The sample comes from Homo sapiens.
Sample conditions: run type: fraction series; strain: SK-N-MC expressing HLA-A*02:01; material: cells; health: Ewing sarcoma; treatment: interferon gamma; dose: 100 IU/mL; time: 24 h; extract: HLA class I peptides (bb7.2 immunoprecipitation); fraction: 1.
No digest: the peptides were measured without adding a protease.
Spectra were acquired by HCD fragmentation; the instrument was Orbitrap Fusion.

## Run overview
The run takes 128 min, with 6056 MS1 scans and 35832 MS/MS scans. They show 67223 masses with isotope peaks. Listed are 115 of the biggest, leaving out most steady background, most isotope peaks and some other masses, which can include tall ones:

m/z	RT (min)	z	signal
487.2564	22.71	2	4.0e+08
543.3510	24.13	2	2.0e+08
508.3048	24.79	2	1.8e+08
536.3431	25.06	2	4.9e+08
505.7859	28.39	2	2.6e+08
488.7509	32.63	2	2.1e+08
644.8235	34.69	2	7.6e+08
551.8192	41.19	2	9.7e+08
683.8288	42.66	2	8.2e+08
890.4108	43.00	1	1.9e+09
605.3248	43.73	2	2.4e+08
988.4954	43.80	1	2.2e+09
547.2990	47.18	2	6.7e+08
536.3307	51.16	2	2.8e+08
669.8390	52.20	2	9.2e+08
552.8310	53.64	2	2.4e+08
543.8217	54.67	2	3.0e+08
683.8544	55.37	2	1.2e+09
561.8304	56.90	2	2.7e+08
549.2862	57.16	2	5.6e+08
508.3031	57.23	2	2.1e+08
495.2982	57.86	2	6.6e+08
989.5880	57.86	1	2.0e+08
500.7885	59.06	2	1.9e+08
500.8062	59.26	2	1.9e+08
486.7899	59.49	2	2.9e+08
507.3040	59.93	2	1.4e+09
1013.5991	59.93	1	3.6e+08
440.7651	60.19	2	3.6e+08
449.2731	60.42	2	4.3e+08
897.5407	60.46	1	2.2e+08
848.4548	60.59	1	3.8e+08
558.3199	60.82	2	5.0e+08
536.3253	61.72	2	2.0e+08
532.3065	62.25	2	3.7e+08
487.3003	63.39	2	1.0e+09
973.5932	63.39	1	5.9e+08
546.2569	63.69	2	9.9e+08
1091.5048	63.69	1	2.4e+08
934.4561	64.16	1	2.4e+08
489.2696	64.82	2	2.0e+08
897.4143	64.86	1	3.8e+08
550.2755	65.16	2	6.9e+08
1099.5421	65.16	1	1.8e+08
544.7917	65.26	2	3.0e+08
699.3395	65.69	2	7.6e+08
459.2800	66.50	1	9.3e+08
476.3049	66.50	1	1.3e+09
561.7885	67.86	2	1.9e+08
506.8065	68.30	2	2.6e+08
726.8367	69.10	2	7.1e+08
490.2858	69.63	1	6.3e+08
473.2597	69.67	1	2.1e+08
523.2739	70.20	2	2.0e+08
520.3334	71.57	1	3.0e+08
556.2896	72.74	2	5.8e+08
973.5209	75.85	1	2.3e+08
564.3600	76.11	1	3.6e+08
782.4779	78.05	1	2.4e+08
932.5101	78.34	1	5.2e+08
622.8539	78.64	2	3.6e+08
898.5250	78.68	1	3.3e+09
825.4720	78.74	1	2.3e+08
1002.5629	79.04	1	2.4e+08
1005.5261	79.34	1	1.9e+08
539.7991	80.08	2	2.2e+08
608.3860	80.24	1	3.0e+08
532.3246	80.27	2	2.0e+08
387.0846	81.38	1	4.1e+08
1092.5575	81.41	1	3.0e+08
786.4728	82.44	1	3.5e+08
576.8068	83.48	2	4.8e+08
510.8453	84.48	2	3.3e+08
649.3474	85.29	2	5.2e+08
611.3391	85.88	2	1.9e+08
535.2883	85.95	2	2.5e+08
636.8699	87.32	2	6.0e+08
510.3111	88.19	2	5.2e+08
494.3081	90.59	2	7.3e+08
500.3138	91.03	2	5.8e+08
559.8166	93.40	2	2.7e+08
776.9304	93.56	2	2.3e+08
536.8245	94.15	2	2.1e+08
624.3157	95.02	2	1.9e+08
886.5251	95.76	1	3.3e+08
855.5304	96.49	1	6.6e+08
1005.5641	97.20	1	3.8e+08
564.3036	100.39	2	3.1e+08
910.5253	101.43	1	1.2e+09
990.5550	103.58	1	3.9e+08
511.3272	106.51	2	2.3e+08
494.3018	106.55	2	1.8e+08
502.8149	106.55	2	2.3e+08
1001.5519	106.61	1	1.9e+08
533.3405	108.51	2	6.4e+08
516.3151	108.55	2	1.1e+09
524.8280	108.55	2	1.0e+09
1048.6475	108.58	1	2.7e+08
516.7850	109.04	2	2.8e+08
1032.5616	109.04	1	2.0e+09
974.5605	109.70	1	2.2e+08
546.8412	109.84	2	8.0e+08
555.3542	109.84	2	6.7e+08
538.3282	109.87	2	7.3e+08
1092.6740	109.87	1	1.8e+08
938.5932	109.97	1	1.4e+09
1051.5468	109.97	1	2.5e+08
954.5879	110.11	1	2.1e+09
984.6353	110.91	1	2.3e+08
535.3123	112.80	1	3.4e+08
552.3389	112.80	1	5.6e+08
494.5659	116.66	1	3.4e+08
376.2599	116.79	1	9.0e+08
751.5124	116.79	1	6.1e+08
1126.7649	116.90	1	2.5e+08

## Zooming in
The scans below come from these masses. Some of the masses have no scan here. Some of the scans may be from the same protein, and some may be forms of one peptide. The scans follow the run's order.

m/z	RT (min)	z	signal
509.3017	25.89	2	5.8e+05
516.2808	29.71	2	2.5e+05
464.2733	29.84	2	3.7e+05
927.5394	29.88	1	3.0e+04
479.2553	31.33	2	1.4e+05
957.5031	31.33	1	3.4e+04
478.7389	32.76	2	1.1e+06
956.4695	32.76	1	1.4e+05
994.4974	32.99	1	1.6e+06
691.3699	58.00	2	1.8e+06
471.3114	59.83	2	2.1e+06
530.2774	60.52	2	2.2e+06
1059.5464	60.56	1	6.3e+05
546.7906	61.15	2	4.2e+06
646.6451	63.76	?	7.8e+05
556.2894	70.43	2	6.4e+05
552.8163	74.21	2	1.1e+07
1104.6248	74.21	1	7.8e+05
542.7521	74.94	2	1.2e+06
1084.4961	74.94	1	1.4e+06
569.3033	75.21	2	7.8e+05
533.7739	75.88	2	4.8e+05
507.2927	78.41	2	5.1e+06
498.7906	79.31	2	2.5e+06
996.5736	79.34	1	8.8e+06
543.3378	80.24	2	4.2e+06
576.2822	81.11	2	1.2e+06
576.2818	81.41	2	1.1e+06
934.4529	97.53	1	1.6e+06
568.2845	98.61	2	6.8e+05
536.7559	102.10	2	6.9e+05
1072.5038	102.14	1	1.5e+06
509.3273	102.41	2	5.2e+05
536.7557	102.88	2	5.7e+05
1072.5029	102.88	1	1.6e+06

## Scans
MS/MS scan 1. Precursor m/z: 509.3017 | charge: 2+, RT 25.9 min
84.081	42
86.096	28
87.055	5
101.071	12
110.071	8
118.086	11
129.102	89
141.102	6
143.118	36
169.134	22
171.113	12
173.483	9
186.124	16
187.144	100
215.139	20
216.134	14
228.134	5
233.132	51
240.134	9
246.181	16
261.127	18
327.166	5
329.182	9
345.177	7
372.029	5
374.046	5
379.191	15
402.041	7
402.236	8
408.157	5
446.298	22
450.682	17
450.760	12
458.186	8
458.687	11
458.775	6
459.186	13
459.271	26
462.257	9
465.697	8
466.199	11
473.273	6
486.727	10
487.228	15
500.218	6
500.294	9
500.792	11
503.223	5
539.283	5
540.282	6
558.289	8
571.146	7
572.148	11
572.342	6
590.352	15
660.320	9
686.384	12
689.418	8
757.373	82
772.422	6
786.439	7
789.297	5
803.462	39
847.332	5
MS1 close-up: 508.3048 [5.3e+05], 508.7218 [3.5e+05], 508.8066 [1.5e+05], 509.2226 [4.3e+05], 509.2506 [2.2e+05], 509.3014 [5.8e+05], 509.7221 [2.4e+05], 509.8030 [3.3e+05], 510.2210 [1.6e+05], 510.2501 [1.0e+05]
Interpreted peaks: a2 (187.144) | Imm-K-NH3 (84.081) | y7 (803.462) | Imm-L/I (86.096) | b2 (215.139) | y2 (246.181) | y5 (590.352) | b8(2+) (450.760) | precursor-NH3(2+) (500.792) | y1 (118.086) | b3 (329.182) | precursor-H2O(2+) (500.294) | y4 (462.257) | y7(2+) (402.236) | y6 (689.418) | y7-NH3 (786.439) | int(KSE) (345.177) | y8(2+) (458.775) | int(KSEK) (473.273) | y5-H2O (572.342) | b7 (772.422) | Imm-N (87.055) | int(KSE-H2O) (327.166)
Candidate peptides: {"TLNVKSEKV": "almost certain"}
From: Flotillin-1 (FLOT1, O75955)

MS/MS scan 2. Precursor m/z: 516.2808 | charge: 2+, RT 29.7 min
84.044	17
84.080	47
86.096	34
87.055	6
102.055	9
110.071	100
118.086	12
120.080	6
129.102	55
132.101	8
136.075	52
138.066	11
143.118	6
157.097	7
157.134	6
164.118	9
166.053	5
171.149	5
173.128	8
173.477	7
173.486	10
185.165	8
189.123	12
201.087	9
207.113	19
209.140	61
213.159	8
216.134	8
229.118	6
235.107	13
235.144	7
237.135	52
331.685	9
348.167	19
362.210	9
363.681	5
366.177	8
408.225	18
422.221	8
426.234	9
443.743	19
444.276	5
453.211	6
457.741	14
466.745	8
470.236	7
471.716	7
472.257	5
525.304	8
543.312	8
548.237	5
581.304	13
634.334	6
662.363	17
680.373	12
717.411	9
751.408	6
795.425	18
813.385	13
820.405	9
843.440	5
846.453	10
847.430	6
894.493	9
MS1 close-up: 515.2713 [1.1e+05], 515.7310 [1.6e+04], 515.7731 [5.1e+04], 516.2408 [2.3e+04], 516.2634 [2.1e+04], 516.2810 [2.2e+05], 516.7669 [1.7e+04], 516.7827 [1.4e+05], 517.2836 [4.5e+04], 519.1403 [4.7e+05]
Interpreted peaks: Imm-H (110.071) | a2 (209.140) | b2 (237.135) | Imm-Y (136.075) | Imm-K-NH3 (84.080) | int(YA-CO) (207.113) | b3-H2O (348.167) | y7 (795.425) | b6-H2O (662.363) | Imm-E-H2O (84.044) | b8(2+) (457.741) | b5 (581.304) | int(YA) (235.107) | y2 (189.123) | y1 (118.086) | b6 (680.373) | Imm-E (102.055) | y8 (894.493) | b6-H2O(2+) (331.685) | b3 (366.177) | b7(2+) (422.221) | int(SK) (216.134) | int(VE) (229.118) | b4 (453.211) | b7 (843.440)
Candidate peptides: {"HVESKVYAV": "almost certain"}
From: Cleavage and polyadenylation specificity factor subunit 1 (CPSF1, Q10570)

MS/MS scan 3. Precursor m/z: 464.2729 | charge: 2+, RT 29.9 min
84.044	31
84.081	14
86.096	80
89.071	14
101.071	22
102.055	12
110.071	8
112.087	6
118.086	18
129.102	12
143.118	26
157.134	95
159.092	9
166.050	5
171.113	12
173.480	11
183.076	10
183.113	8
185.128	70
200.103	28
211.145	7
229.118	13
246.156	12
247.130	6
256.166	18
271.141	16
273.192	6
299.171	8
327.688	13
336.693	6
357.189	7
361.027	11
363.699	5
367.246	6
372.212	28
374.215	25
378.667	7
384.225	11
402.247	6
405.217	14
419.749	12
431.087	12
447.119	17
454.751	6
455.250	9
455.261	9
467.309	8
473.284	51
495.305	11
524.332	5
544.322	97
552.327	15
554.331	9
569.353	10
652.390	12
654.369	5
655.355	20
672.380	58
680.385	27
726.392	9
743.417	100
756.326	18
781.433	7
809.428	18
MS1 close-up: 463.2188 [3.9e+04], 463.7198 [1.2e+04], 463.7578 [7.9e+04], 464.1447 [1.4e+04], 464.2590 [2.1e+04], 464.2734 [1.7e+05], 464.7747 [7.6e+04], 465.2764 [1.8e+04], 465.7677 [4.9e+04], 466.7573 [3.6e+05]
Interpreted peaks: y7 (743.417) | y5 (544.322) | a2 (157.134) | Imm-L/I (86.096) | b2 (185.128) | y6 (672.380) | y4 (473.284) | Imm-Q-NH3 (84.044) | int(AQ) (200.103) | y7(2+) (372.212) | int(AV-CO) (143.118) | y3 (374.215) | Imm-Q (101.071) | y6-NH3 (655.355) | b3 (256.166) | int(AQA) (271.141) | b8(2+) (419.749) | int(AV) (171.113) | y2 (246.156) | b4 (384.225) | b5 (455.261) | y7-NH3 (726.392) | b6 (554.331) | int(QAV) (299.171) | y3-NH3 (357.189) | y6(2+) (336.693) | Imm-R-NH3 (112.087) | y7-NH3(2+) (363.699)
Candidate peptides: {"ALAQAVQRA": "almost certain"}
From: C-1-tetrahydrofolate synthase, cytoplasmic (MTHFD1, P11586)

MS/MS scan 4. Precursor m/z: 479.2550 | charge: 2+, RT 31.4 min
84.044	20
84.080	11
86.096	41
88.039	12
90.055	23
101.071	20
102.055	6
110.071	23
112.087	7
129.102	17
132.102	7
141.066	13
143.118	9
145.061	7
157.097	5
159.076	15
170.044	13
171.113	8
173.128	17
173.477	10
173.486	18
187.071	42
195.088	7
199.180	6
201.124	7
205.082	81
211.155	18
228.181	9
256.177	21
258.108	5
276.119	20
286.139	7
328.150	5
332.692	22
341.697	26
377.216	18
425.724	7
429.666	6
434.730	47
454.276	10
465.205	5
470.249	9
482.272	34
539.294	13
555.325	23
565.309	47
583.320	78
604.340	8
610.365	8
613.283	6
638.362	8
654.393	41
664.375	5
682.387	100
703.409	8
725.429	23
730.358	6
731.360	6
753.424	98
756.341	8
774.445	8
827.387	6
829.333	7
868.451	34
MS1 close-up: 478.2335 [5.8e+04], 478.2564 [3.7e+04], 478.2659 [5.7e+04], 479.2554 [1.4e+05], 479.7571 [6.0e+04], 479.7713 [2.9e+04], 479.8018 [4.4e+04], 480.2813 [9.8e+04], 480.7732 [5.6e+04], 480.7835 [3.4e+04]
Interpreted peaks: b6 (682.387) | b7 (753.424) | y2 (205.082) | b5 (583.320) | b8(2+) (434.730) | b5-H2O (565.309) | y2-H2O (187.071) | a6 (654.393) | b4 (482.272) | b8 (868.451) | b6(2+) (341.697) | a5 (555.325) | a7 (725.429) | y1 (90.055) | b6-H2O(2+) (332.692) | b2 (256.177) | y3 (276.119) | Imm-E-H2O (84.044) | b7(2+) (377.216) | int(TV-CO) (173.128) | Imm-D (88.039) | a4 (454.276) | int(VA-CO) (143.118) | precursor-H2O(2+) (470.249) | a2 (228.181) | int(VA) (171.113) | int(VAD) (286.139) | Imm-R-NH3 (112.087) | int(TV) (201.124) | b8-H2O(2+) (425.724) | Imm-E (102.055) | int(PETVAD) (613.283) | b6-H2O (664.375) | int(PET) (328.150) | y3-H2O (258.108)
Candidate peptides: {"RVPETVADA": "almost certain"}
From: Adrenodoxin, mitochondrial (FDX1, P10109)

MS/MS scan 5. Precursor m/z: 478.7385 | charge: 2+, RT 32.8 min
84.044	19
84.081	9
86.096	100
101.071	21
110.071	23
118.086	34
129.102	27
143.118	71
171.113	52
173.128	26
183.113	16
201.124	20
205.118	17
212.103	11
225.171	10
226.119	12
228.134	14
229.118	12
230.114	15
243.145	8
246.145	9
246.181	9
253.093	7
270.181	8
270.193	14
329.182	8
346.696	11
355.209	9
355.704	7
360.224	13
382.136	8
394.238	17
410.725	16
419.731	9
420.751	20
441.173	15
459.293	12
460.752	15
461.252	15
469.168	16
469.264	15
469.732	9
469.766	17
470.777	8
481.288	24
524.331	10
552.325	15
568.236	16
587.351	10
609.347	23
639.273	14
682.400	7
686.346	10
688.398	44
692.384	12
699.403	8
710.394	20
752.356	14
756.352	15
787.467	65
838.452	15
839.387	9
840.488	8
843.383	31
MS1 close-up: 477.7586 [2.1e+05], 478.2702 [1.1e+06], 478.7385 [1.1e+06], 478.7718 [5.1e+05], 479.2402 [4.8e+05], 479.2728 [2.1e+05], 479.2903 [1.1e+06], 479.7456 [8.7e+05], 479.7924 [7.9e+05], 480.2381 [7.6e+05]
Interpreted peaks: Imm-L/I (86.096) | y1 (118.086) | y8 (843.383) | a2 (173.128) | Imm-H (110.071) | b2 (201.124) | Imm-E-H2O (84.044) | y2 (205.118) | b2-H2O (183.113) | int(SEDH) (469.168) | y7 (756.352) | b7 (752.356) | precursor-H2O(2+) (469.732) | b8 (839.387) | int(EDH) (382.136)
Candidate peptides: {"ISEDHVASV": "highly likely"}
From: Echinoderm microtubule-associated protein-like 4 (EML4, Q9HC35)
Probable co-eluting peptide: AVVTQVNKV [z=2] - b2 (171.113) | y2 (246.181) | b3 (270.181) | y3 (360.224) | y4 (459.293) | y5 (587.351) | y6 (688.398) | y7 (787.467) | b8 (840.488)

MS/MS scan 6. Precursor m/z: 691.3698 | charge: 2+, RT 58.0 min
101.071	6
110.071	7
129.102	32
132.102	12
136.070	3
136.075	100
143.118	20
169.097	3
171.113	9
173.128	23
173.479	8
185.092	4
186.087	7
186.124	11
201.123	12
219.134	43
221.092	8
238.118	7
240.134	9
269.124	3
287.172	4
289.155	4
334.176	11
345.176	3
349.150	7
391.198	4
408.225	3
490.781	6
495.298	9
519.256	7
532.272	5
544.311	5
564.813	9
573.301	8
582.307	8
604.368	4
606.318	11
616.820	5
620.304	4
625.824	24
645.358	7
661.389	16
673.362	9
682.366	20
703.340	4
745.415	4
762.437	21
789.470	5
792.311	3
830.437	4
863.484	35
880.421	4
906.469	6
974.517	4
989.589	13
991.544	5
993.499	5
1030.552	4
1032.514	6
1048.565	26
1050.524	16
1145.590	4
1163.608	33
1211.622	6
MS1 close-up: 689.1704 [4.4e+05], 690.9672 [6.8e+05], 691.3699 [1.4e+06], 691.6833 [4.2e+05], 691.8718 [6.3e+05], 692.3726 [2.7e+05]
Interpreted peaks: Imm-Y (136.075) | y2 (219.134) | y9 (863.484) | b12 (1163.608) | y11 (1048.565) | b13(2+) (625.824) | y8 (762.437) | precursor-H2O(2+) (682.366) | a2 (143.118) | y7 (661.389) | b11 (1050.524) | y2-H2O (201.123) | y1 (132.102) | int(GK) (186.124) | y12(2+) (606.318) | b3 (334.176) | b2 (171.113) | b12-H2O(2+) (573.301) | b12(2+) (582.307) | int(YG) (221.092) | int(YGQ) (349.150) | int(GQ) (186.087) | b5 (519.256) | b9 (906.469) | y12 (1211.622) | Imm-Q (101.071) | b11-H2O (1032.514) | b13-H2O(2+) (616.820) | y10 (991.544) | b12-H2O (1145.590) | y11-H2O (1030.552) | b7-H2O (703.340) | y6 (604.368) | b4 (391.198) | b6 (620.304) | y10-NH3 (974.517) | y8-NH3 (745.415) | int(TGK) (287.172) | int(GSIS) (345.176)
Candidate peptides: {"GLYGQTTGKGSISL": "almost certain"}
From: Small COPII coat GTPase SAR1B (SAR1B, Q9Y6B6)

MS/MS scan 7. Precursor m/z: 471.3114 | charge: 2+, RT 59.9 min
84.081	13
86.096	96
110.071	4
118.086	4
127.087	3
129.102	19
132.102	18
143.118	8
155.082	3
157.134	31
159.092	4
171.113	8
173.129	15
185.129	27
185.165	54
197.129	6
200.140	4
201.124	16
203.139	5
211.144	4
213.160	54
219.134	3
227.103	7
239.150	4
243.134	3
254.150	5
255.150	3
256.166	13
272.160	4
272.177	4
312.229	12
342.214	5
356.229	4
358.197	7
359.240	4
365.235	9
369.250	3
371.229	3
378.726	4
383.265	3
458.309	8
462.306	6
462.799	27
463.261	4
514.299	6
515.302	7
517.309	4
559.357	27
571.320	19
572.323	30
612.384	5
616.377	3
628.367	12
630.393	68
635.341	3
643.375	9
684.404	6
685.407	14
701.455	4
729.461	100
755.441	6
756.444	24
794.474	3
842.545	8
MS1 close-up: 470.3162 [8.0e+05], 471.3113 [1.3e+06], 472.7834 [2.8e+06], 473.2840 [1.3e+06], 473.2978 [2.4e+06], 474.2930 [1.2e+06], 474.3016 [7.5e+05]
Interpreted peaks: y7 (729.461) | Imm-L/I (86.096) | y6 (630.393) | b2 (213.160) | a2 (185.165) | precursor-NH3(2+) (462.799) | y5 (559.357) | y1 (132.102) | int(TV) (201.124) | int(TV-CO) (173.129) | b3 (312.229) | y7(2+) (365.235) | y4 (458.309) | int(VA) (171.113) | int(VA-CO) (143.118) | y8 (842.545) | precursor-H2O(2+) (462.306) | y2 (203.139) | int(VAT-H2O) (254.150) | y3-NH3 (342.214) | y6-H2O (612.384) | y7-H2O(2+) (356.229) | int(VAT) (272.160) | y3 (359.240) | int(VATV) (371.229) | b4 (383.265)
Candidate peptides: {"VLVATVRAL": "almost certain"}
From: C-1-tetrahydrofolate synthase, cytoplasmic (MTHFD1, P11586) (or a close relative)
Probable co-eluting peptide: ALALGPERL [z=2] - b2 (185.129) | b3 (256.166) | b4 (369.250) | y4 (514.299) | y5 (571.320) | y6 (684.404) | y7 (755.441)

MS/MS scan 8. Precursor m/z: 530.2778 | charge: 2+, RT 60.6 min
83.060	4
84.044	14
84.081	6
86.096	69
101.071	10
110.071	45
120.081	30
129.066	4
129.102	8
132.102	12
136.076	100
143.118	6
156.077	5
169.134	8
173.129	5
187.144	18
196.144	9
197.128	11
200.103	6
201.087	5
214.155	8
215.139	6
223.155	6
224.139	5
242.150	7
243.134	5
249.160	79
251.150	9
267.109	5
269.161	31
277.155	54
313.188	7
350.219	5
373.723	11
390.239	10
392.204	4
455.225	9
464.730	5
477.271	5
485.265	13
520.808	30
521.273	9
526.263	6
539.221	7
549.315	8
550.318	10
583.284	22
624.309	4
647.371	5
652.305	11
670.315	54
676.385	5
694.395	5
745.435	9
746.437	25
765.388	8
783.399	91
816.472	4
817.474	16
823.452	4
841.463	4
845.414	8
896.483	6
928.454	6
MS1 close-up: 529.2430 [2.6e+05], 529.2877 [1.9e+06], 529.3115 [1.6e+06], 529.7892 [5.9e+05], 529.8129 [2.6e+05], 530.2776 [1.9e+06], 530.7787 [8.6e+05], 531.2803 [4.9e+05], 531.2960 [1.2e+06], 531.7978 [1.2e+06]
Interpreted peaks: Imm-Y (136.076) | y8 (783.399) | a2 (249.160) | Imm-L/I (86.096) | b2 (277.155) | y7 (670.315) | Imm-H (110.071) | y2 (269.161) | y6 (583.284) | Imm-E-H2O (84.044) | y1 (132.102) | y7-H2O (652.305) | int(GA-CO) (101.071) | b3 (390.239) | y2-H2O (251.150) | precursor-H2O(2+) (521.273) | y4 (455.225) | y8-H2O (765.388) | y9 (896.483) | b9 (928.454) | y5 (526.263) | int(EH) (267.109) | b9(2+) (464.730) | b4 (477.271) | y8(2+) (392.204) | int(GA) (129.066)
Candidate peptides: {"YLLSGAGEHL": "almost certain"}
From: Myosin-9 (MYH9, P35579)
Probable co-eluting peptide: QLAPVFQRV [z=2] - b2 (242.150) | b3 (313.188) | y4 (549.315) | y6 (745.435) | y7 (816.472)

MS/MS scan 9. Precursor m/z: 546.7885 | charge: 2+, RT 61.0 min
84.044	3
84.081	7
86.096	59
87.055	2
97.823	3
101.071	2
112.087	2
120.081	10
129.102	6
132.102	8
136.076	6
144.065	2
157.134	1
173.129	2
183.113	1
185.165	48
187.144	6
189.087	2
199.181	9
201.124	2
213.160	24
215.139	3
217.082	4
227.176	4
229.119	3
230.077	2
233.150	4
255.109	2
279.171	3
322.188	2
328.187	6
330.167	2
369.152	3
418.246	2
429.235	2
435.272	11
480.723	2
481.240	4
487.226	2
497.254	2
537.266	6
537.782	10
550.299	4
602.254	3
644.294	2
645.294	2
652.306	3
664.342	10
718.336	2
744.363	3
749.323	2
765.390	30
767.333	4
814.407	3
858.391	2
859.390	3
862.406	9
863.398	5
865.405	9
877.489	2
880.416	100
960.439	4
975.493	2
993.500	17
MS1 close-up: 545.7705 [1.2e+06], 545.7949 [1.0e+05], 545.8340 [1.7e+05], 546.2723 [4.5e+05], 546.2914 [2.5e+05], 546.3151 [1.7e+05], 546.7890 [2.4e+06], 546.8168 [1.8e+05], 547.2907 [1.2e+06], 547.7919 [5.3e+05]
Interpreted peaks: y7 (880.416) | Imm-L/I (86.096) | a2 (185.165) | y6 (765.390) | b2 (213.160) | y8 (993.500) | y3 (435.272) | y5 (664.342) | Imm-F (120.081) | precursor-H2O(2+) (537.782) | y7-H2O (862.406) | y1 (132.102) | b3 (328.187) | y7-NH3 (863.398) | y4 (550.299) | b8(2+) (481.240) | int(DT) (217.082) | int(LD) (229.119) | y2 (279.171) | b7 (814.407) | int(LD-CO) (201.124) | y8(2+) (497.254) | int(DT-CO) (189.087) | Imm-R-NH3 (112.087) | b4 (429.235) | int(TNDR) (487.226) | y3-NH3 (418.246) | y8-H2O (975.493) | int(ND) (230.077) | Imm-N (87.055) | int(LDT) (330.167)
Candidate peptides: {"VLDTNDRFL": "almost certain"}
From: C-1-tetrahydrofolate synthase, cytoplasmic (MTHFD1, P11586) (or a close relative)

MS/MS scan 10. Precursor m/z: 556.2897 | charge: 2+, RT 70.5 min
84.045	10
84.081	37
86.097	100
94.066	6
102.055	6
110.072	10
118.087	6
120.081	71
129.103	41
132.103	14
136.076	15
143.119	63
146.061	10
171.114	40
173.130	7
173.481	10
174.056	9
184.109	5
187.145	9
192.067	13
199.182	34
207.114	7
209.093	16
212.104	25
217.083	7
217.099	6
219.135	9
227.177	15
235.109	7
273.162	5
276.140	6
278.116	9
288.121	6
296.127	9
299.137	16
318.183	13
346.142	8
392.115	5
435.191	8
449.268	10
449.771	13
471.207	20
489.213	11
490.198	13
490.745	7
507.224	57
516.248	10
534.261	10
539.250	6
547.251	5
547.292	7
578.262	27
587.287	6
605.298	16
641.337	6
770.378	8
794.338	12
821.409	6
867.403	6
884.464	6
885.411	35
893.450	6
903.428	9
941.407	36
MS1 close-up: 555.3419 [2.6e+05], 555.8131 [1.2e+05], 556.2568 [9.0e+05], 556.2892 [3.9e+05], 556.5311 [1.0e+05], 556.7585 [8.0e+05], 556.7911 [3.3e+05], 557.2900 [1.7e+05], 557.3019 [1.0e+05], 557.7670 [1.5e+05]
Interpreted peaks: Imm-L/I (86.097) | Imm-F (120.081) | Imm-K-NH3 (84.081) | y7 (885.411) | a2 (199.182) | b2 (227.177) | y1 (132.103) | Imm-E-H2O (84.045) | y2 (219.135) | y6 (770.378) | precursor-H2O(2+) (547.292) | b8(2+) (490.745) | Imm-E (102.055) | y5 (641.337) | b7 (893.450) | y7-H2O (867.403) | y7-CH4SO (821.409) | int(DEM[+15.9949]) (392.115)
Candidate peptides: {"LLDEM[+15.9949]KFSL": "almost certain"}
From: Protein Aster-A (GRAMD1A, Q96CP6)

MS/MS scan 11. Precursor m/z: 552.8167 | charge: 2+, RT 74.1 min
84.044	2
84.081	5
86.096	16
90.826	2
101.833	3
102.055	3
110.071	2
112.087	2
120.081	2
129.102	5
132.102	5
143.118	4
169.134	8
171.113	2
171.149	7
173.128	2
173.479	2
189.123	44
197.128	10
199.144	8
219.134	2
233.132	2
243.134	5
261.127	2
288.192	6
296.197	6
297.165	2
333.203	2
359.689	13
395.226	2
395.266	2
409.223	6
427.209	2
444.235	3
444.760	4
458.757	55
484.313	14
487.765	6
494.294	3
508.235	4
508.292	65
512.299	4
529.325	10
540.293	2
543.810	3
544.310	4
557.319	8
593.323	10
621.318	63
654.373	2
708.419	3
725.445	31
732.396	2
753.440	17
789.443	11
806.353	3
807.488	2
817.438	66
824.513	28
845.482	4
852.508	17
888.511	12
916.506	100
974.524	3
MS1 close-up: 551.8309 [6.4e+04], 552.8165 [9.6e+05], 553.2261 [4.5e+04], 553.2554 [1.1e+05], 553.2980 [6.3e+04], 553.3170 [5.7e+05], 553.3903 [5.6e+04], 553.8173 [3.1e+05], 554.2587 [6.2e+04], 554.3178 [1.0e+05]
Interpreted peaks: b8 (916.506) | b7 (817.438) | b9(2+) (508.292) | b5 (621.318) | b8(2+) (458.757) | y2 (189.123) | b8-CH4SO (852.508) | b7-CH4SO (753.440) | Imm-L/I (86.096) | y5 (484.313) | b6(2+) (359.689) | a8 (888.511) | a7 (789.443) | int(PV) (197.128) | a5 (593.323) | int(VV) (199.144) | int(PV-CO) (169.134) | b5-CH4SO (557.319) | int(VV-CO) (171.149) | int(PVV) (296.197) | b7(2+) (409.223) | y3 (288.192) | precursor-H2O(2+) iso1 (544.310) | b4 (508.235) | precursor-H2O(2+) (543.810) | b4-CH4SO (444.235) | Imm-F (120.081) | int(PVVV) (395.266) | b6-CH4SO (654.373) | y2-H2O (171.113) | Imm-R-NH3 (112.087)
Candidate peptides: {"RM[+15.9949]FGIPVVVA": "almost certain"}
From: C-1-tetrahydrofolate synthase, cytoplasmic (MTHFD1, P11586)

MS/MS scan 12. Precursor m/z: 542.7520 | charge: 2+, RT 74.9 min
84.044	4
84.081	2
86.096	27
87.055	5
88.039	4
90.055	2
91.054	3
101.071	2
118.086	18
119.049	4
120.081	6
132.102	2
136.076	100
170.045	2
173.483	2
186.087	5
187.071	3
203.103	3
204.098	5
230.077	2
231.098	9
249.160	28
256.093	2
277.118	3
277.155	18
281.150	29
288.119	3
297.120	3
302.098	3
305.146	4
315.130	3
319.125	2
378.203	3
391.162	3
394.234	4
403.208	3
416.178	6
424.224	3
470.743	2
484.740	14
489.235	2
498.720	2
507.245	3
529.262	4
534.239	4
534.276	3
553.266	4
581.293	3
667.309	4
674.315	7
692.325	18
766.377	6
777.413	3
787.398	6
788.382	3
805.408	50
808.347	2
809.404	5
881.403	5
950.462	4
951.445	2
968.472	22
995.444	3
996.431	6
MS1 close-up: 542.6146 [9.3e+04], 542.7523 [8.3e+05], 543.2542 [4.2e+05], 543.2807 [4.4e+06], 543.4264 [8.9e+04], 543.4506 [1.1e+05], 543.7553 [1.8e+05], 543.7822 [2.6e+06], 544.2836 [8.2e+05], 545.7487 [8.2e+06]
Interpreted peaks: Imm-Y (136.076) | a2 (249.160) | Imm-L/I (86.096) | b2 (277.155) | b6 (766.377) | Imm-F (120.081) | y2-H2O (186.087) | b7 (881.403) | y2 (204.098) | Imm-N (87.055) | Imm-E-H2O (84.044) | Imm-D (88.039) | precursor-NH3(2+) (534.239) | b5 (667.309) | b4 (553.266) | y2-NH3 (187.071) | y3-NH3 (302.098) | int(FEN) (391.162) | int(FE) (277.118) | b8 (995.444) | b3 (424.224) | y1 (90.055) | int(DN) (230.077) | y3 (319.125) | y7 (808.347)
Candidate peptides: {"YLFENVDNA": "almost certain"}
From: Heme oxygenase 2 (HMOX2, P30519)
Probable co-eluting peptide: YITEGQIYV [z=2] - y1 (118.086) | y2 (281.150) | b3 (378.203) | y3 (394.234) | b4 (507.245) | b6 (692.325) | b7 (805.408) | y7 (809.404) | b8 (968.472)

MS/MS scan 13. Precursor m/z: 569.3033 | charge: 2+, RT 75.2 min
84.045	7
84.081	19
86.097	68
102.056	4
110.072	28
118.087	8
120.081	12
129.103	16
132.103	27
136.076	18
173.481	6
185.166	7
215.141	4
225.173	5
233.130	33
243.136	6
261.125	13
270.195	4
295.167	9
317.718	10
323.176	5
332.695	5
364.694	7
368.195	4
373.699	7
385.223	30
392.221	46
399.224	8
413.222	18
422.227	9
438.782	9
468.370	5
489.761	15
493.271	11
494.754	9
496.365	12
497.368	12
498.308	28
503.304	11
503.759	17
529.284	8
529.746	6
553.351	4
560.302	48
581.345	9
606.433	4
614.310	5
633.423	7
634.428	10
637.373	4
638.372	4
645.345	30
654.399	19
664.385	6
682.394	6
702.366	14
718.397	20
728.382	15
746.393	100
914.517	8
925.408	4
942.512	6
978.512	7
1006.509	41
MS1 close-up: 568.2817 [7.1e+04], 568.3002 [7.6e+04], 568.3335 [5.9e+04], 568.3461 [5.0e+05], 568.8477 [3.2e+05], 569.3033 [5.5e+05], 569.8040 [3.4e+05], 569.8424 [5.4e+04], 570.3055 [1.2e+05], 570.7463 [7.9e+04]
Interpreted peaks: b6 (746.393) | Imm-L/I (86.097) | precursor-H2O(2+) (560.302) | y3 (392.221) | b8 (1006.509) | int(PY-CO) (233.130) | b5 (645.345) | b3 (385.223) | b4 (498.308) | y1 (132.103) | a6 (718.397) | b7-H2O(2+) (413.222) | Imm-Y (136.076) | b8(2+) (503.759) | b6-H2O (728.382) | int(PY) (261.125) | y4 (493.271) | b7(2+) (422.227) | b5-CH4SO (581.345) | y2 (295.167) | b8-H2O(2+) (494.754) | b6(2+) (373.699) | b6-H2O(2+) (364.694) | a8 (978.512) | b6-CH4SO (682.394) | b8-CH4SO (942.512) | b5(2+) (323.176) | b2 (270.195) | b3-NH3 (368.195)
Candidate peptides: {"RLDLM[+15.9949]TPYL": "almost certain"}
From: Protein arginine N-methyltransferase 9 (PRMT9, Q6P2P2)

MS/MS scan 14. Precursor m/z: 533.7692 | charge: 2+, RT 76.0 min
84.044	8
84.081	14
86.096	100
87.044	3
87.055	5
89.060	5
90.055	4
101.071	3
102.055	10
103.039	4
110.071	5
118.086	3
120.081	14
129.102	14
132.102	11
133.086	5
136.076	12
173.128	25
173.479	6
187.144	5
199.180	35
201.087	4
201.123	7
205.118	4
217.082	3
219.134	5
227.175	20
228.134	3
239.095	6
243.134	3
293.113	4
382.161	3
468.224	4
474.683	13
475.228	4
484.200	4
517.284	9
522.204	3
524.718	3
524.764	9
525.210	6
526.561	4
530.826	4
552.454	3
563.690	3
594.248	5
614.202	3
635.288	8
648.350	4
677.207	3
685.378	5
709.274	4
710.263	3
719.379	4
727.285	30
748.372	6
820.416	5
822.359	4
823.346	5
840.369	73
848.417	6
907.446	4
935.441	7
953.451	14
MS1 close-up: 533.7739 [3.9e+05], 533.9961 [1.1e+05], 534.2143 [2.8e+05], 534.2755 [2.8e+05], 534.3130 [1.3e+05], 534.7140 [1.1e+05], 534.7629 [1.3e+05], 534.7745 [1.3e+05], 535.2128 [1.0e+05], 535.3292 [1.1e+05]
Interpreted peaks: Imm-L/I (86.096) | y7 (840.369) | a2 (199.180) | int(LS-CO) (173.128) | b2 (227.175) | y8 (953.451) | Imm-Y (136.076) | Imm-E (102.055) | precursor-H2O(2+) (524.764) | Imm-E-H2O (84.044) | int(LS) (201.123) | y8-H2O (935.441) | b6 (685.378) | y1 (90.055) | y7-H2O (822.359) | y2-H2O (201.087) | int(EY) (293.113) | int(EL) (243.134) | y3 (382.161) | int(SE) (217.082)
Candidate peptides: {"LLSELEYEA": "highly likely"}
From: Metalloendopeptidase OMA1, mitochondrial (OMA1, Q96E52)

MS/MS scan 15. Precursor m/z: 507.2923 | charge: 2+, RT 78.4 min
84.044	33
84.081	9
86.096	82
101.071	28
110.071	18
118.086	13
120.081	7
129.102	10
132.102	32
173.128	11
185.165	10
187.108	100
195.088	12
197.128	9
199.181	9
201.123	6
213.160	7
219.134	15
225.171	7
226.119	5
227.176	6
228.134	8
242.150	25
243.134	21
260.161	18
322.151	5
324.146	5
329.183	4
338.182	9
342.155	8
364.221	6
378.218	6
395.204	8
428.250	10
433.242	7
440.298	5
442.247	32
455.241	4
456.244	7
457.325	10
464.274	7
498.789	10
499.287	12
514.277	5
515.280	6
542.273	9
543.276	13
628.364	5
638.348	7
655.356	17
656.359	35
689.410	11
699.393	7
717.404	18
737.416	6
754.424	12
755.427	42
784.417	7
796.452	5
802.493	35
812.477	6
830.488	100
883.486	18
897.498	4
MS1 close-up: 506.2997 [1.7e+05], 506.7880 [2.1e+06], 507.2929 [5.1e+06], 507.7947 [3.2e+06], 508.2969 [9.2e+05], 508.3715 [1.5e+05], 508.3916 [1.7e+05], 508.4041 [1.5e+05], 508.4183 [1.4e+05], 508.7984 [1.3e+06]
Interpreted peaks: Imm-L/I (86.096) | Imm-Q-NH3 (84.044) | y1 (132.102) | Imm-Q (101.071) | y2-H2O (242.150) | y2-NH3 (243.134) | y2 (260.161) | Imm-H (110.071) | b6 (655.356) | b7 (754.424) | a2 (173.128) | b5 (542.273) | b3 (338.182) | int(HGF) (342.155) | b4 (395.204) | Imm-F (120.081) | b2 (201.123) | a5 (514.277) | int(HGFL) (455.241)
Candidate peptides: {"TVHGFLVQL": "almost certain"}
From: C-1-tetrahydrofolate synthase, cytoplasmic (MTHFD1, P11586)

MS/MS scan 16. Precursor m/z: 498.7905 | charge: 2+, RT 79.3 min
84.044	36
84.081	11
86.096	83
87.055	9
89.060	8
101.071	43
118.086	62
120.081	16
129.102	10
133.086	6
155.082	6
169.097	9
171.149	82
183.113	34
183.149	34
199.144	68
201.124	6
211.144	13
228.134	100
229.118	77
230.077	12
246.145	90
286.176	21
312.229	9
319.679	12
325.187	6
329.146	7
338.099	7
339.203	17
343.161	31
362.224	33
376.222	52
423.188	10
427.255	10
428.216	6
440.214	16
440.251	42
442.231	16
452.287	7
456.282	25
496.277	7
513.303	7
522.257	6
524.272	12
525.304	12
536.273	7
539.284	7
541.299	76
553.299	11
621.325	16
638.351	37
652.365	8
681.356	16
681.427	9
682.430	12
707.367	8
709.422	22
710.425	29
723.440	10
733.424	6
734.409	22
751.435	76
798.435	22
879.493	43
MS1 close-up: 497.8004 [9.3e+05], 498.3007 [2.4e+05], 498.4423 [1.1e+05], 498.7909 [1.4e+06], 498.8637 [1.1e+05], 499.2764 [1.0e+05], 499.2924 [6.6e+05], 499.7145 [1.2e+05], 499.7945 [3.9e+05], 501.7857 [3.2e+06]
Interpreted peaks: y2-H2O (228.134) | y2 (246.145) | Imm-L/I (86.096) | a2 (171.149) | y2-NH3 (229.118) | b5 (541.299) | b7 (751.435) | b2 (199.144) | y1 (118.086) | Imm-Q (101.071) | b8 (879.493) | b6 (638.351) | Imm-Q-NH3 (84.044) | int(PI-CO) (183.149) | int(LDN) (343.161) | y4 (456.282) | y7 (798.435) | b7-NH3 (734.409) | int(PIQ) (339.203) | int(LDNP) (440.214) | b6-NH3 (621.325) | int(VLDN) (442.231) | int(PI) (211.144) | int(DN) (230.077) | b5-NH3 (524.272) | y5-NH3 (553.299) | b4 (427.255) | a7 (723.440) | b3 (312.229) | Imm-N (87.055) | a5 (513.303) | int(NPI) (325.187) | b7-H2O (733.424)
Candidate peptides: {"VVLDNPIQV": "almost certain"}
From: Protein arginine N-methyltransferase 9 (PRMT9, Q6P2P2)

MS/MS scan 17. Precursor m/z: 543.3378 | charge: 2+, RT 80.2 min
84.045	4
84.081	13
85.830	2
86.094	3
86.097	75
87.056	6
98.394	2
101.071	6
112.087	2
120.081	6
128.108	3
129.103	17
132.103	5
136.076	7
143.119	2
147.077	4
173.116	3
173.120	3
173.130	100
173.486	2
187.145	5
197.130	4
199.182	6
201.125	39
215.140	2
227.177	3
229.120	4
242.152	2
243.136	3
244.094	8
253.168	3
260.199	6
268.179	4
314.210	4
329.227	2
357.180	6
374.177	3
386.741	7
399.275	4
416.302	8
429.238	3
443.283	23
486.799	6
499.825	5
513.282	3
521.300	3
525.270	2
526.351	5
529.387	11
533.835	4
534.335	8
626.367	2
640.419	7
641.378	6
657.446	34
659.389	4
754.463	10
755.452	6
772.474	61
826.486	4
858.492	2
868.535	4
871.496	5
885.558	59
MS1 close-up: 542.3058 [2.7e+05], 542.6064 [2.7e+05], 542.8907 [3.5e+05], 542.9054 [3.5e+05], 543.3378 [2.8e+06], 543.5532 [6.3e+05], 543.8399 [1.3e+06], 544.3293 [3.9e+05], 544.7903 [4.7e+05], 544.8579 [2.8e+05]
Interpreted peaks: a2 (173.130) | Imm-L/I (86.097) | y6 (772.474) | y7 (885.558) | b2 (201.125) | y5 (657.446) | y7(2+) (443.283) | Imm-K-NH3 (84.081) | y4 (529.387) | y6-H2O (754.463) | y3 (416.302) | precursor-H2O(2+) (534.335) | int(DQ) (244.094) | y6(2+) (386.741) | y5-NH3 (640.419) | Imm-Q (101.071) | y6-NH3 (755.452) | y2 (260.199) | int(LL-CO) (199.182) | int(LDQ) (357.180) | y8(2+) (499.825) | y1 (132.103) | int(QLRK) (526.351) | Imm-Q-NH3 (84.045) | y3-NH3 (399.275) | b7 (826.486) | int(LD) (229.120) | b3 (314.210) | y7-NH3 (868.535) | int(DQLR) (513.282) | b4 (429.238) | int(LL) (227.177) | int(QL) (242.152) | y5(2+) (329.227) | Imm-R-NH3 (112.087)
Candidate peptides: {"SLLDQLRKL": "almost certain"}
From: Cyclic AMP-responsive element-binding protein 3 (CREB3, O43889)

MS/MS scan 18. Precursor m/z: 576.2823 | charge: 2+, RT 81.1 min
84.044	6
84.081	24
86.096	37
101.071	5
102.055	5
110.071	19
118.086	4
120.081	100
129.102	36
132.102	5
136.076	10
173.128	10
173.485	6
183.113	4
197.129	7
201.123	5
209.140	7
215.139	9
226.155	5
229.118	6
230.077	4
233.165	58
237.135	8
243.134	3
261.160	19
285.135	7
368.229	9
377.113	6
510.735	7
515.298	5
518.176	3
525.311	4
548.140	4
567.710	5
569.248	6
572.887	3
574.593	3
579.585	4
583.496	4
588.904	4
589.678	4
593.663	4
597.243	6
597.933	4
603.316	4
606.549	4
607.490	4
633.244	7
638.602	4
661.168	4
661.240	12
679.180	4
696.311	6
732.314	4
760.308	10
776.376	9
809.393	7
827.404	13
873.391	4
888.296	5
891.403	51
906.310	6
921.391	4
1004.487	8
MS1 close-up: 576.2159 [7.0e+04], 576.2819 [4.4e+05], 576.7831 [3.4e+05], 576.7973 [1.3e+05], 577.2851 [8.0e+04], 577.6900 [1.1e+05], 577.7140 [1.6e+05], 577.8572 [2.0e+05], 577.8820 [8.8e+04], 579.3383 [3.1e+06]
Interpreted peaks: Imm-F (120.081) | a2 (233.165) | y7 (891.403) | Imm-L/I (86.096) | b2 (261.160) | Imm-H (110.071) | y7-CH4SO (827.404) | y3 (368.229) | y6 (776.376) | int(HV) (237.135) | y8 (1004.487) | b8(2+) (510.735) | int(HV-CO) (209.140) | int(FH) (285.135) | int(LD) (229.118) | int(DNM[+15.9949]) (377.113) | y1 (132.102) | y4 (515.298) | int(LD-CO) (201.123) | b7 (921.391) | int(DN) (230.077) | y7-H2O (873.391)
Candidate peptides: {"FLDNM[+15.9949]FHVL": "almost certain"}
From: UDP-sugar transporter protein SLC35A5 (SLC35A5, Q9BS91)

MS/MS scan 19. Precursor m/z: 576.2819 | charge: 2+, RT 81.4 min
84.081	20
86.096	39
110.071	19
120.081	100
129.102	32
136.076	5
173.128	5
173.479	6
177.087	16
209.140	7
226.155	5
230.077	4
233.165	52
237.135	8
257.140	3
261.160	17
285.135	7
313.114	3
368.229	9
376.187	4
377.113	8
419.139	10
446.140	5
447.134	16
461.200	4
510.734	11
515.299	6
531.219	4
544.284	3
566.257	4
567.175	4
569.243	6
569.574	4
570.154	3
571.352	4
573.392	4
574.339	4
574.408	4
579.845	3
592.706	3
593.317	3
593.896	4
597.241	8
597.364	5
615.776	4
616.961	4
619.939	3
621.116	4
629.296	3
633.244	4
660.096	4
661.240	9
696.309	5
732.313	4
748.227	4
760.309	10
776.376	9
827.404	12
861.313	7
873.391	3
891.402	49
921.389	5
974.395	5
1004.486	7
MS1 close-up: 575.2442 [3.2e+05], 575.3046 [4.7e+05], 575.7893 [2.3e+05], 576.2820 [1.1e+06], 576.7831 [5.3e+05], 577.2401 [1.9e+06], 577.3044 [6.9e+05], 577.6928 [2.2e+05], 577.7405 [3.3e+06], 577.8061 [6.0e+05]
The same precursor as scan 18 and at about the same time. Shared peaks include scan 18's b2, b7, b8(2+), y3, y4, y6, y7 and y8.
Interpreted peaks: Imm-F (120.081) | a2 (233.165) | y7 (891.402) | Imm-L/I (86.096) | Imm-H (110.071) | b2 (261.160) | y7-CH4SO (827.404) | b8(2+) (510.734) | y3 (368.229) | y6 (776.376) | int(HV) (237.135) | int(DNM[+15.9949]) (377.113) | y8 (1004.486) | int(FH) (285.135) | int(HV-CO) (209.140) | y4 (515.299) | b7 (921.389) | b7(2+) (461.200) | b3 (376.187) | int(DN) (230.077) | y7-H2O (873.391) | precursor-CH4SO(2+) (544.284) | int(FH-CO) (257.140)
Candidate peptides: {"FLDNM[+15.9949]FHVL": "almost certain"}
From: UDP-sugar transporter protein SLC35A5 (SLC35A5, Q9BS91)

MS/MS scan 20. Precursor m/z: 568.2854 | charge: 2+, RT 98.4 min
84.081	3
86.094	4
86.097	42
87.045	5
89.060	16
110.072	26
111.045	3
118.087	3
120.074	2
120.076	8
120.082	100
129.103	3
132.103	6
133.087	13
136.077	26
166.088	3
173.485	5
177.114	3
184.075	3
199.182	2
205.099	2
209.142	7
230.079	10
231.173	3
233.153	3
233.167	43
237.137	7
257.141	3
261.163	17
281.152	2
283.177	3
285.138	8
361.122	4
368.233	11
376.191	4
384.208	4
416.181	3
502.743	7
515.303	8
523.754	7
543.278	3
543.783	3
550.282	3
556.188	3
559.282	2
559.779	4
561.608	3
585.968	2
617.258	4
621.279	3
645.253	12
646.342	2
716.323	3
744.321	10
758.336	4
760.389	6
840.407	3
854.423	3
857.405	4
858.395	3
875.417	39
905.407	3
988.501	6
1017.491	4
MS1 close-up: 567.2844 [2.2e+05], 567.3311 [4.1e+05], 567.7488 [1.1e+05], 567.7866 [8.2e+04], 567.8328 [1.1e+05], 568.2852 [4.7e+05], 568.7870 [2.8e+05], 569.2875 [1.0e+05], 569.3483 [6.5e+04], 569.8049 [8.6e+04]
Relative to scan 19, the neutral mass is about 15.99 Da lighter. Recurring here: scan 19's b2, b3, y3 and y4. Shifted by that mass, divided by the ion's charge: scan 19's b7 to 905.407, b8(2+) to 502.743, y6 to 760.389, y7 to 875.417, y8 to 988.501.
Interpreted peaks: Imm-F (120.082) | a2 (233.167) | Imm-L/I (86.097) | y7 (875.417) | Imm-H (110.072) | b2 (261.163) | y3 (368.233) | int(DN) (230.079) | int(FH) (285.138) | y4 (515.303) | b8(2+) (502.743) | int(HV) (237.137) | int(HV-CO) (209.142) | y1 (132.103) | y8 (988.501) | y6 (760.389) | int(FHV) (384.208) | precursor-NH3(2+) (559.779) | b3 (376.191) | y7-H2O (857.405) | int(DNM) (361.122) | int(MFH) (416.181) | b5 (621.279) | y2 (231.173) | y7-NH3 (858.395) | b7 (905.407) | int(FH-CO) (257.141) | precursor-H2O(2+) (559.282) | y5 (646.342)
Candidate peptides: {"FLDNMFHVL": "almost certain"}
From: UDP-sugar transporter protein SLC35A5 (SLC35A5, Q9BS91)

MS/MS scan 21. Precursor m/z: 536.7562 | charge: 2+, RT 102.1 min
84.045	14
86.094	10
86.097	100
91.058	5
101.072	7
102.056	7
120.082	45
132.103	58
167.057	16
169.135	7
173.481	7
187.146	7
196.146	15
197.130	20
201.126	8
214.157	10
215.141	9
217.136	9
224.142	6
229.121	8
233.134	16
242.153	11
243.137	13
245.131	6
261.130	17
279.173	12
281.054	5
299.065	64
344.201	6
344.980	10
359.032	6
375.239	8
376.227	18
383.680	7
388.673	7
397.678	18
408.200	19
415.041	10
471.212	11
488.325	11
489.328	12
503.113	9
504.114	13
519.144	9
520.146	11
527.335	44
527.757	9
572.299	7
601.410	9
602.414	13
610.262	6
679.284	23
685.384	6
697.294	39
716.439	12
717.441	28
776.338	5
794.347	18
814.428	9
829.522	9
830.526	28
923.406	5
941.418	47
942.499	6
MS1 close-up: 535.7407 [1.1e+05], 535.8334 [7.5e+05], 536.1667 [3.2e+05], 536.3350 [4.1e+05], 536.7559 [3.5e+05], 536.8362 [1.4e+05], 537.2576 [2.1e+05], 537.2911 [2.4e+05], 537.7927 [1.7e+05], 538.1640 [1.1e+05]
Interpreted peaks: Imm-L/I (86.097) | y1 (132.103) | b8 (941.418) | Imm-F (120.082) | b6 (697.294) | b6-H2O (679.284) | b2-CH4SO (197.130) | b3 (408.200) | b7 (794.347) | y3 (376.227) | b2 (261.130) | a2 (233.134) | y2 (279.173) | precursor-H2O(2+) (527.757) | int(PF-CO) (217.136) | b5 (610.262) | int(PF) (245.131) | b3-CH4SO (344.201) | b7-H2O (776.338) | b8-H2O (923.406)
Candidate peptides: {"M[+15.9949]LFSDSPFL": "almost certain"}
From: Protein Aster-A (GRAMD1A, Q96CP6)

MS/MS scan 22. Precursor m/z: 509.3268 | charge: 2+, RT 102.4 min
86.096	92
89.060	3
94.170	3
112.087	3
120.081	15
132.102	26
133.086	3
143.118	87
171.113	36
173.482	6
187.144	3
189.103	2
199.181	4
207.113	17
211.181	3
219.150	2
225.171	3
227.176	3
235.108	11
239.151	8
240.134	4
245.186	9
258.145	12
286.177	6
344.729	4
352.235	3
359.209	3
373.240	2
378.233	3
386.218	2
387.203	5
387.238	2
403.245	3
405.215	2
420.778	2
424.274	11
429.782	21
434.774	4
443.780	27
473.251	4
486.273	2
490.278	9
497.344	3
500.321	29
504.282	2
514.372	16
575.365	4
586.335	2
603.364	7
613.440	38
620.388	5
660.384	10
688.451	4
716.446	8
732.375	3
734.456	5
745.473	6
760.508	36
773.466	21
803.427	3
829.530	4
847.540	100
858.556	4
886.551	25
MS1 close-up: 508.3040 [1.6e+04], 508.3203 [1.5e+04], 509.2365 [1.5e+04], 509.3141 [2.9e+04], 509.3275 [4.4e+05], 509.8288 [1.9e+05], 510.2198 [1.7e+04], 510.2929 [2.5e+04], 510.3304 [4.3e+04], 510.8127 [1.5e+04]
Interpreted peaks: y7 (847.540) | Imm-L/I (86.096) | a2 (143.118) | y5 (613.440) | b2 (171.113) | y6 (760.508) | precursor-H2O(2+) (500.321) | b8(2+) (443.780) | y1 (132.102) | b8 (886.551) | b7 (773.466) | int(SF-CO) (207.113) | y4 (514.372) | Imm-F (120.081) | b3 (258.145) | int(SF) (235.108) | y7(2+) (424.274) | b6 (660.384) | int(SFVR) (490.278) | y2 (245.186) | a7 (745.473) | b4-H2O (387.203) | a8 (858.556) | b8-H2O(2+) (434.774) | y7-H2O (829.530) | b3-H2O (240.134) | Imm-R-NH3 (112.087) | y4-NH3 (497.344) | int(FVR) (403.245) | y2-H2O (227.176) | b7-H2O(2+) (378.233) | b7(2+) (387.238) | b4 (405.215) | b5 (504.282) | b5-H2O (486.273)
Candidate peptides: {"GLSFVRLLL": "almost certain"}
From: 2-(3-amino-3-carboxypropyl)histidine synthase subunit 1 (DPH1, Q9BZG8)

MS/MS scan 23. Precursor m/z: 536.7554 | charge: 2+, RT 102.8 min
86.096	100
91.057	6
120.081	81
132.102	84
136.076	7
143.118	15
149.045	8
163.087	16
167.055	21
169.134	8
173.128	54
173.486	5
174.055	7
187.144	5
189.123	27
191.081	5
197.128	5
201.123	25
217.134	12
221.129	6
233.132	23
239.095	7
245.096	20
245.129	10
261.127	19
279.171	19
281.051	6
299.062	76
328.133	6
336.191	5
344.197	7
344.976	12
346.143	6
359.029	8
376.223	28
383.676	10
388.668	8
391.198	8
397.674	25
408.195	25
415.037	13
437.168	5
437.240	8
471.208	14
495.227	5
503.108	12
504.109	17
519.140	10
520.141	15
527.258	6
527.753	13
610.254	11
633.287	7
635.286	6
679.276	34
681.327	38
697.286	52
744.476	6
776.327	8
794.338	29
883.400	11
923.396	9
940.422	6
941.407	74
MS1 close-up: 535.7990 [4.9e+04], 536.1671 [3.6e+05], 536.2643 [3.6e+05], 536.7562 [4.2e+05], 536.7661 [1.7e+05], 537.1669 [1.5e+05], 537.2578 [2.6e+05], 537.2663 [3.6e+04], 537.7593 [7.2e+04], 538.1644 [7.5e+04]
The same precursor as scan 21. Recurring here: that scan's b3, b5, b6, b7, b8, y1, y2 and y3.
Interpreted peaks: Imm-L/I (86.096) | y1 (132.102) | Imm-F (120.081) | b8 (941.407) | b6 (697.286) | b6-H2O (679.276) | b7 (794.338) | y3 (376.223) | b3 (408.195) | a2 (233.132) | y2 (279.171) | b2 (261.127) | precursor-H2O(2+) (527.753) | int(PF-CO) (217.134) | b5 (610.254) | int(PF) (245.129) | b8-H2O (923.396) | b7-H2O (776.327) | b3-CH4SO (344.197) | b6-CH4SO (633.287) | int(FSDS) (437.168) | b2-CH4SO (197.128) | b4 (495.227)
Candidate peptides: {"M[+15.9949]LFSDSPFL": "almost certain"}
From: Protein Aster-A (GRAMD1A, Q96CP6)

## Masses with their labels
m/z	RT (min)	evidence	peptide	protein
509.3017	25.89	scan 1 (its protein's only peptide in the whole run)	TLNVKSEKV	FLOT1 (rests on one peptide)
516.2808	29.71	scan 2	HVESKVYAV	CPSF1
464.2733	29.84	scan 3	ALAQAVQRA	MTHFD1
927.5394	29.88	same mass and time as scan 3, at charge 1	ALAQAVQRA	MTHFD1
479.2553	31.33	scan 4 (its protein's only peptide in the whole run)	RVPETVADA	FDX1 (rests on one peptide)
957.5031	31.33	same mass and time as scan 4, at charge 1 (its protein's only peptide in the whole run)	RVPETVADA	FDX1 (rests on one peptide)
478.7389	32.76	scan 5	ISEDHVASV	EML4
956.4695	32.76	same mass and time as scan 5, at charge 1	ISEDHVASV	EML4
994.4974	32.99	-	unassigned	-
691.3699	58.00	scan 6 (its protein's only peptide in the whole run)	GLYGQTTGKGSISL	SAR1B (rests on one peptide)
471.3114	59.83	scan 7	VLVATVRAL	MTHFD1 (or a close relative)
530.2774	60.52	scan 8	YLLSGAGEHL	MYH9
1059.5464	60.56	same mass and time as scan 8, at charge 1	YLLSGAGEHL	MYH9
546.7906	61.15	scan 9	VLDTNDRFL	MTHFD1 (or a close relative)
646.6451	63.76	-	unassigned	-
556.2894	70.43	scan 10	LLDEM[+15.9949]KFSL	GRAMD1A
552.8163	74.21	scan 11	RM[+15.9949]FGIPVVVA	MTHFD1
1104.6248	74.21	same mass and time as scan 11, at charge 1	RM[+15.9949]FGIPVVVA	MTHFD1
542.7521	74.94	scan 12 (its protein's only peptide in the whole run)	YLFENVDNA	HMOX2 (rests on one peptide)
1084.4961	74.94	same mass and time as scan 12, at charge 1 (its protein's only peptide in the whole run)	YLFENVDNA	HMOX2 (rests on one peptide)
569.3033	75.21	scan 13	RLDLM[+15.9949]TPYL	PRMT9
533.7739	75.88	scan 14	LLSELEYEA	OMA1
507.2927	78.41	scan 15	TVHGFLVQL	MTHFD1
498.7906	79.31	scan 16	VVLDNPIQV	PRMT9
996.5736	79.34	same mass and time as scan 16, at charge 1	VVLDNPIQV	PRMT9
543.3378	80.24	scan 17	SLLDQLRKL	CREB3
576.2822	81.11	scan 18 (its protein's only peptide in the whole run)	FLDNM[+15.9949]FHVL	SLC35A5 (rests on one peptide)
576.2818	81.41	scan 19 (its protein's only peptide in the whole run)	FLDNM[+15.9949]FHVL	SLC35A5 (rests on one peptide)
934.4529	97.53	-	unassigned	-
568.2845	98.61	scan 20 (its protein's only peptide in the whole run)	FLDNMFHVL	SLC35A5 (rests on one peptide)
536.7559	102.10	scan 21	M[+15.9949]LFSDSPFL	GRAMD1A
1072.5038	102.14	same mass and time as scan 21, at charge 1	M[+15.9949]LFSDSPFL	GRAMD1A
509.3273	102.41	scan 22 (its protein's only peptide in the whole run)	GLSFVRLLL	DPH1 (rests on one peptide)
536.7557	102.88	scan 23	M[+15.9949]LFSDSPFL	GRAMD1A
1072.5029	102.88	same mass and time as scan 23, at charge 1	M[+15.9949]LFSDSPFL	GRAMD1A

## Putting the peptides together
- Scans 3, 7, 9, 11 and 15: 5 peptides of C-1-tetrahydrofolate synthase, cytoplasmic (MTHFD1, P11586). These scans cover residues 93-101, 533-541, 696-704, 746-755 and 797-805 of its 935 residues. 2 of the peptides could also come from a close relative.
- Scans 10, 21 and 23: 2 peptides of Protein Aster-A (GRAMD1A, Q96CP6). These scans cover residues 386-394 and 691-699 of its 724 residues.
- Scans 13 and 16: 2 peptides of Protein arginine N-methyltransferase 9 (PRMT9, Q6P2P2). These scans cover residues 758-766 and 814-822 of its 845 residues.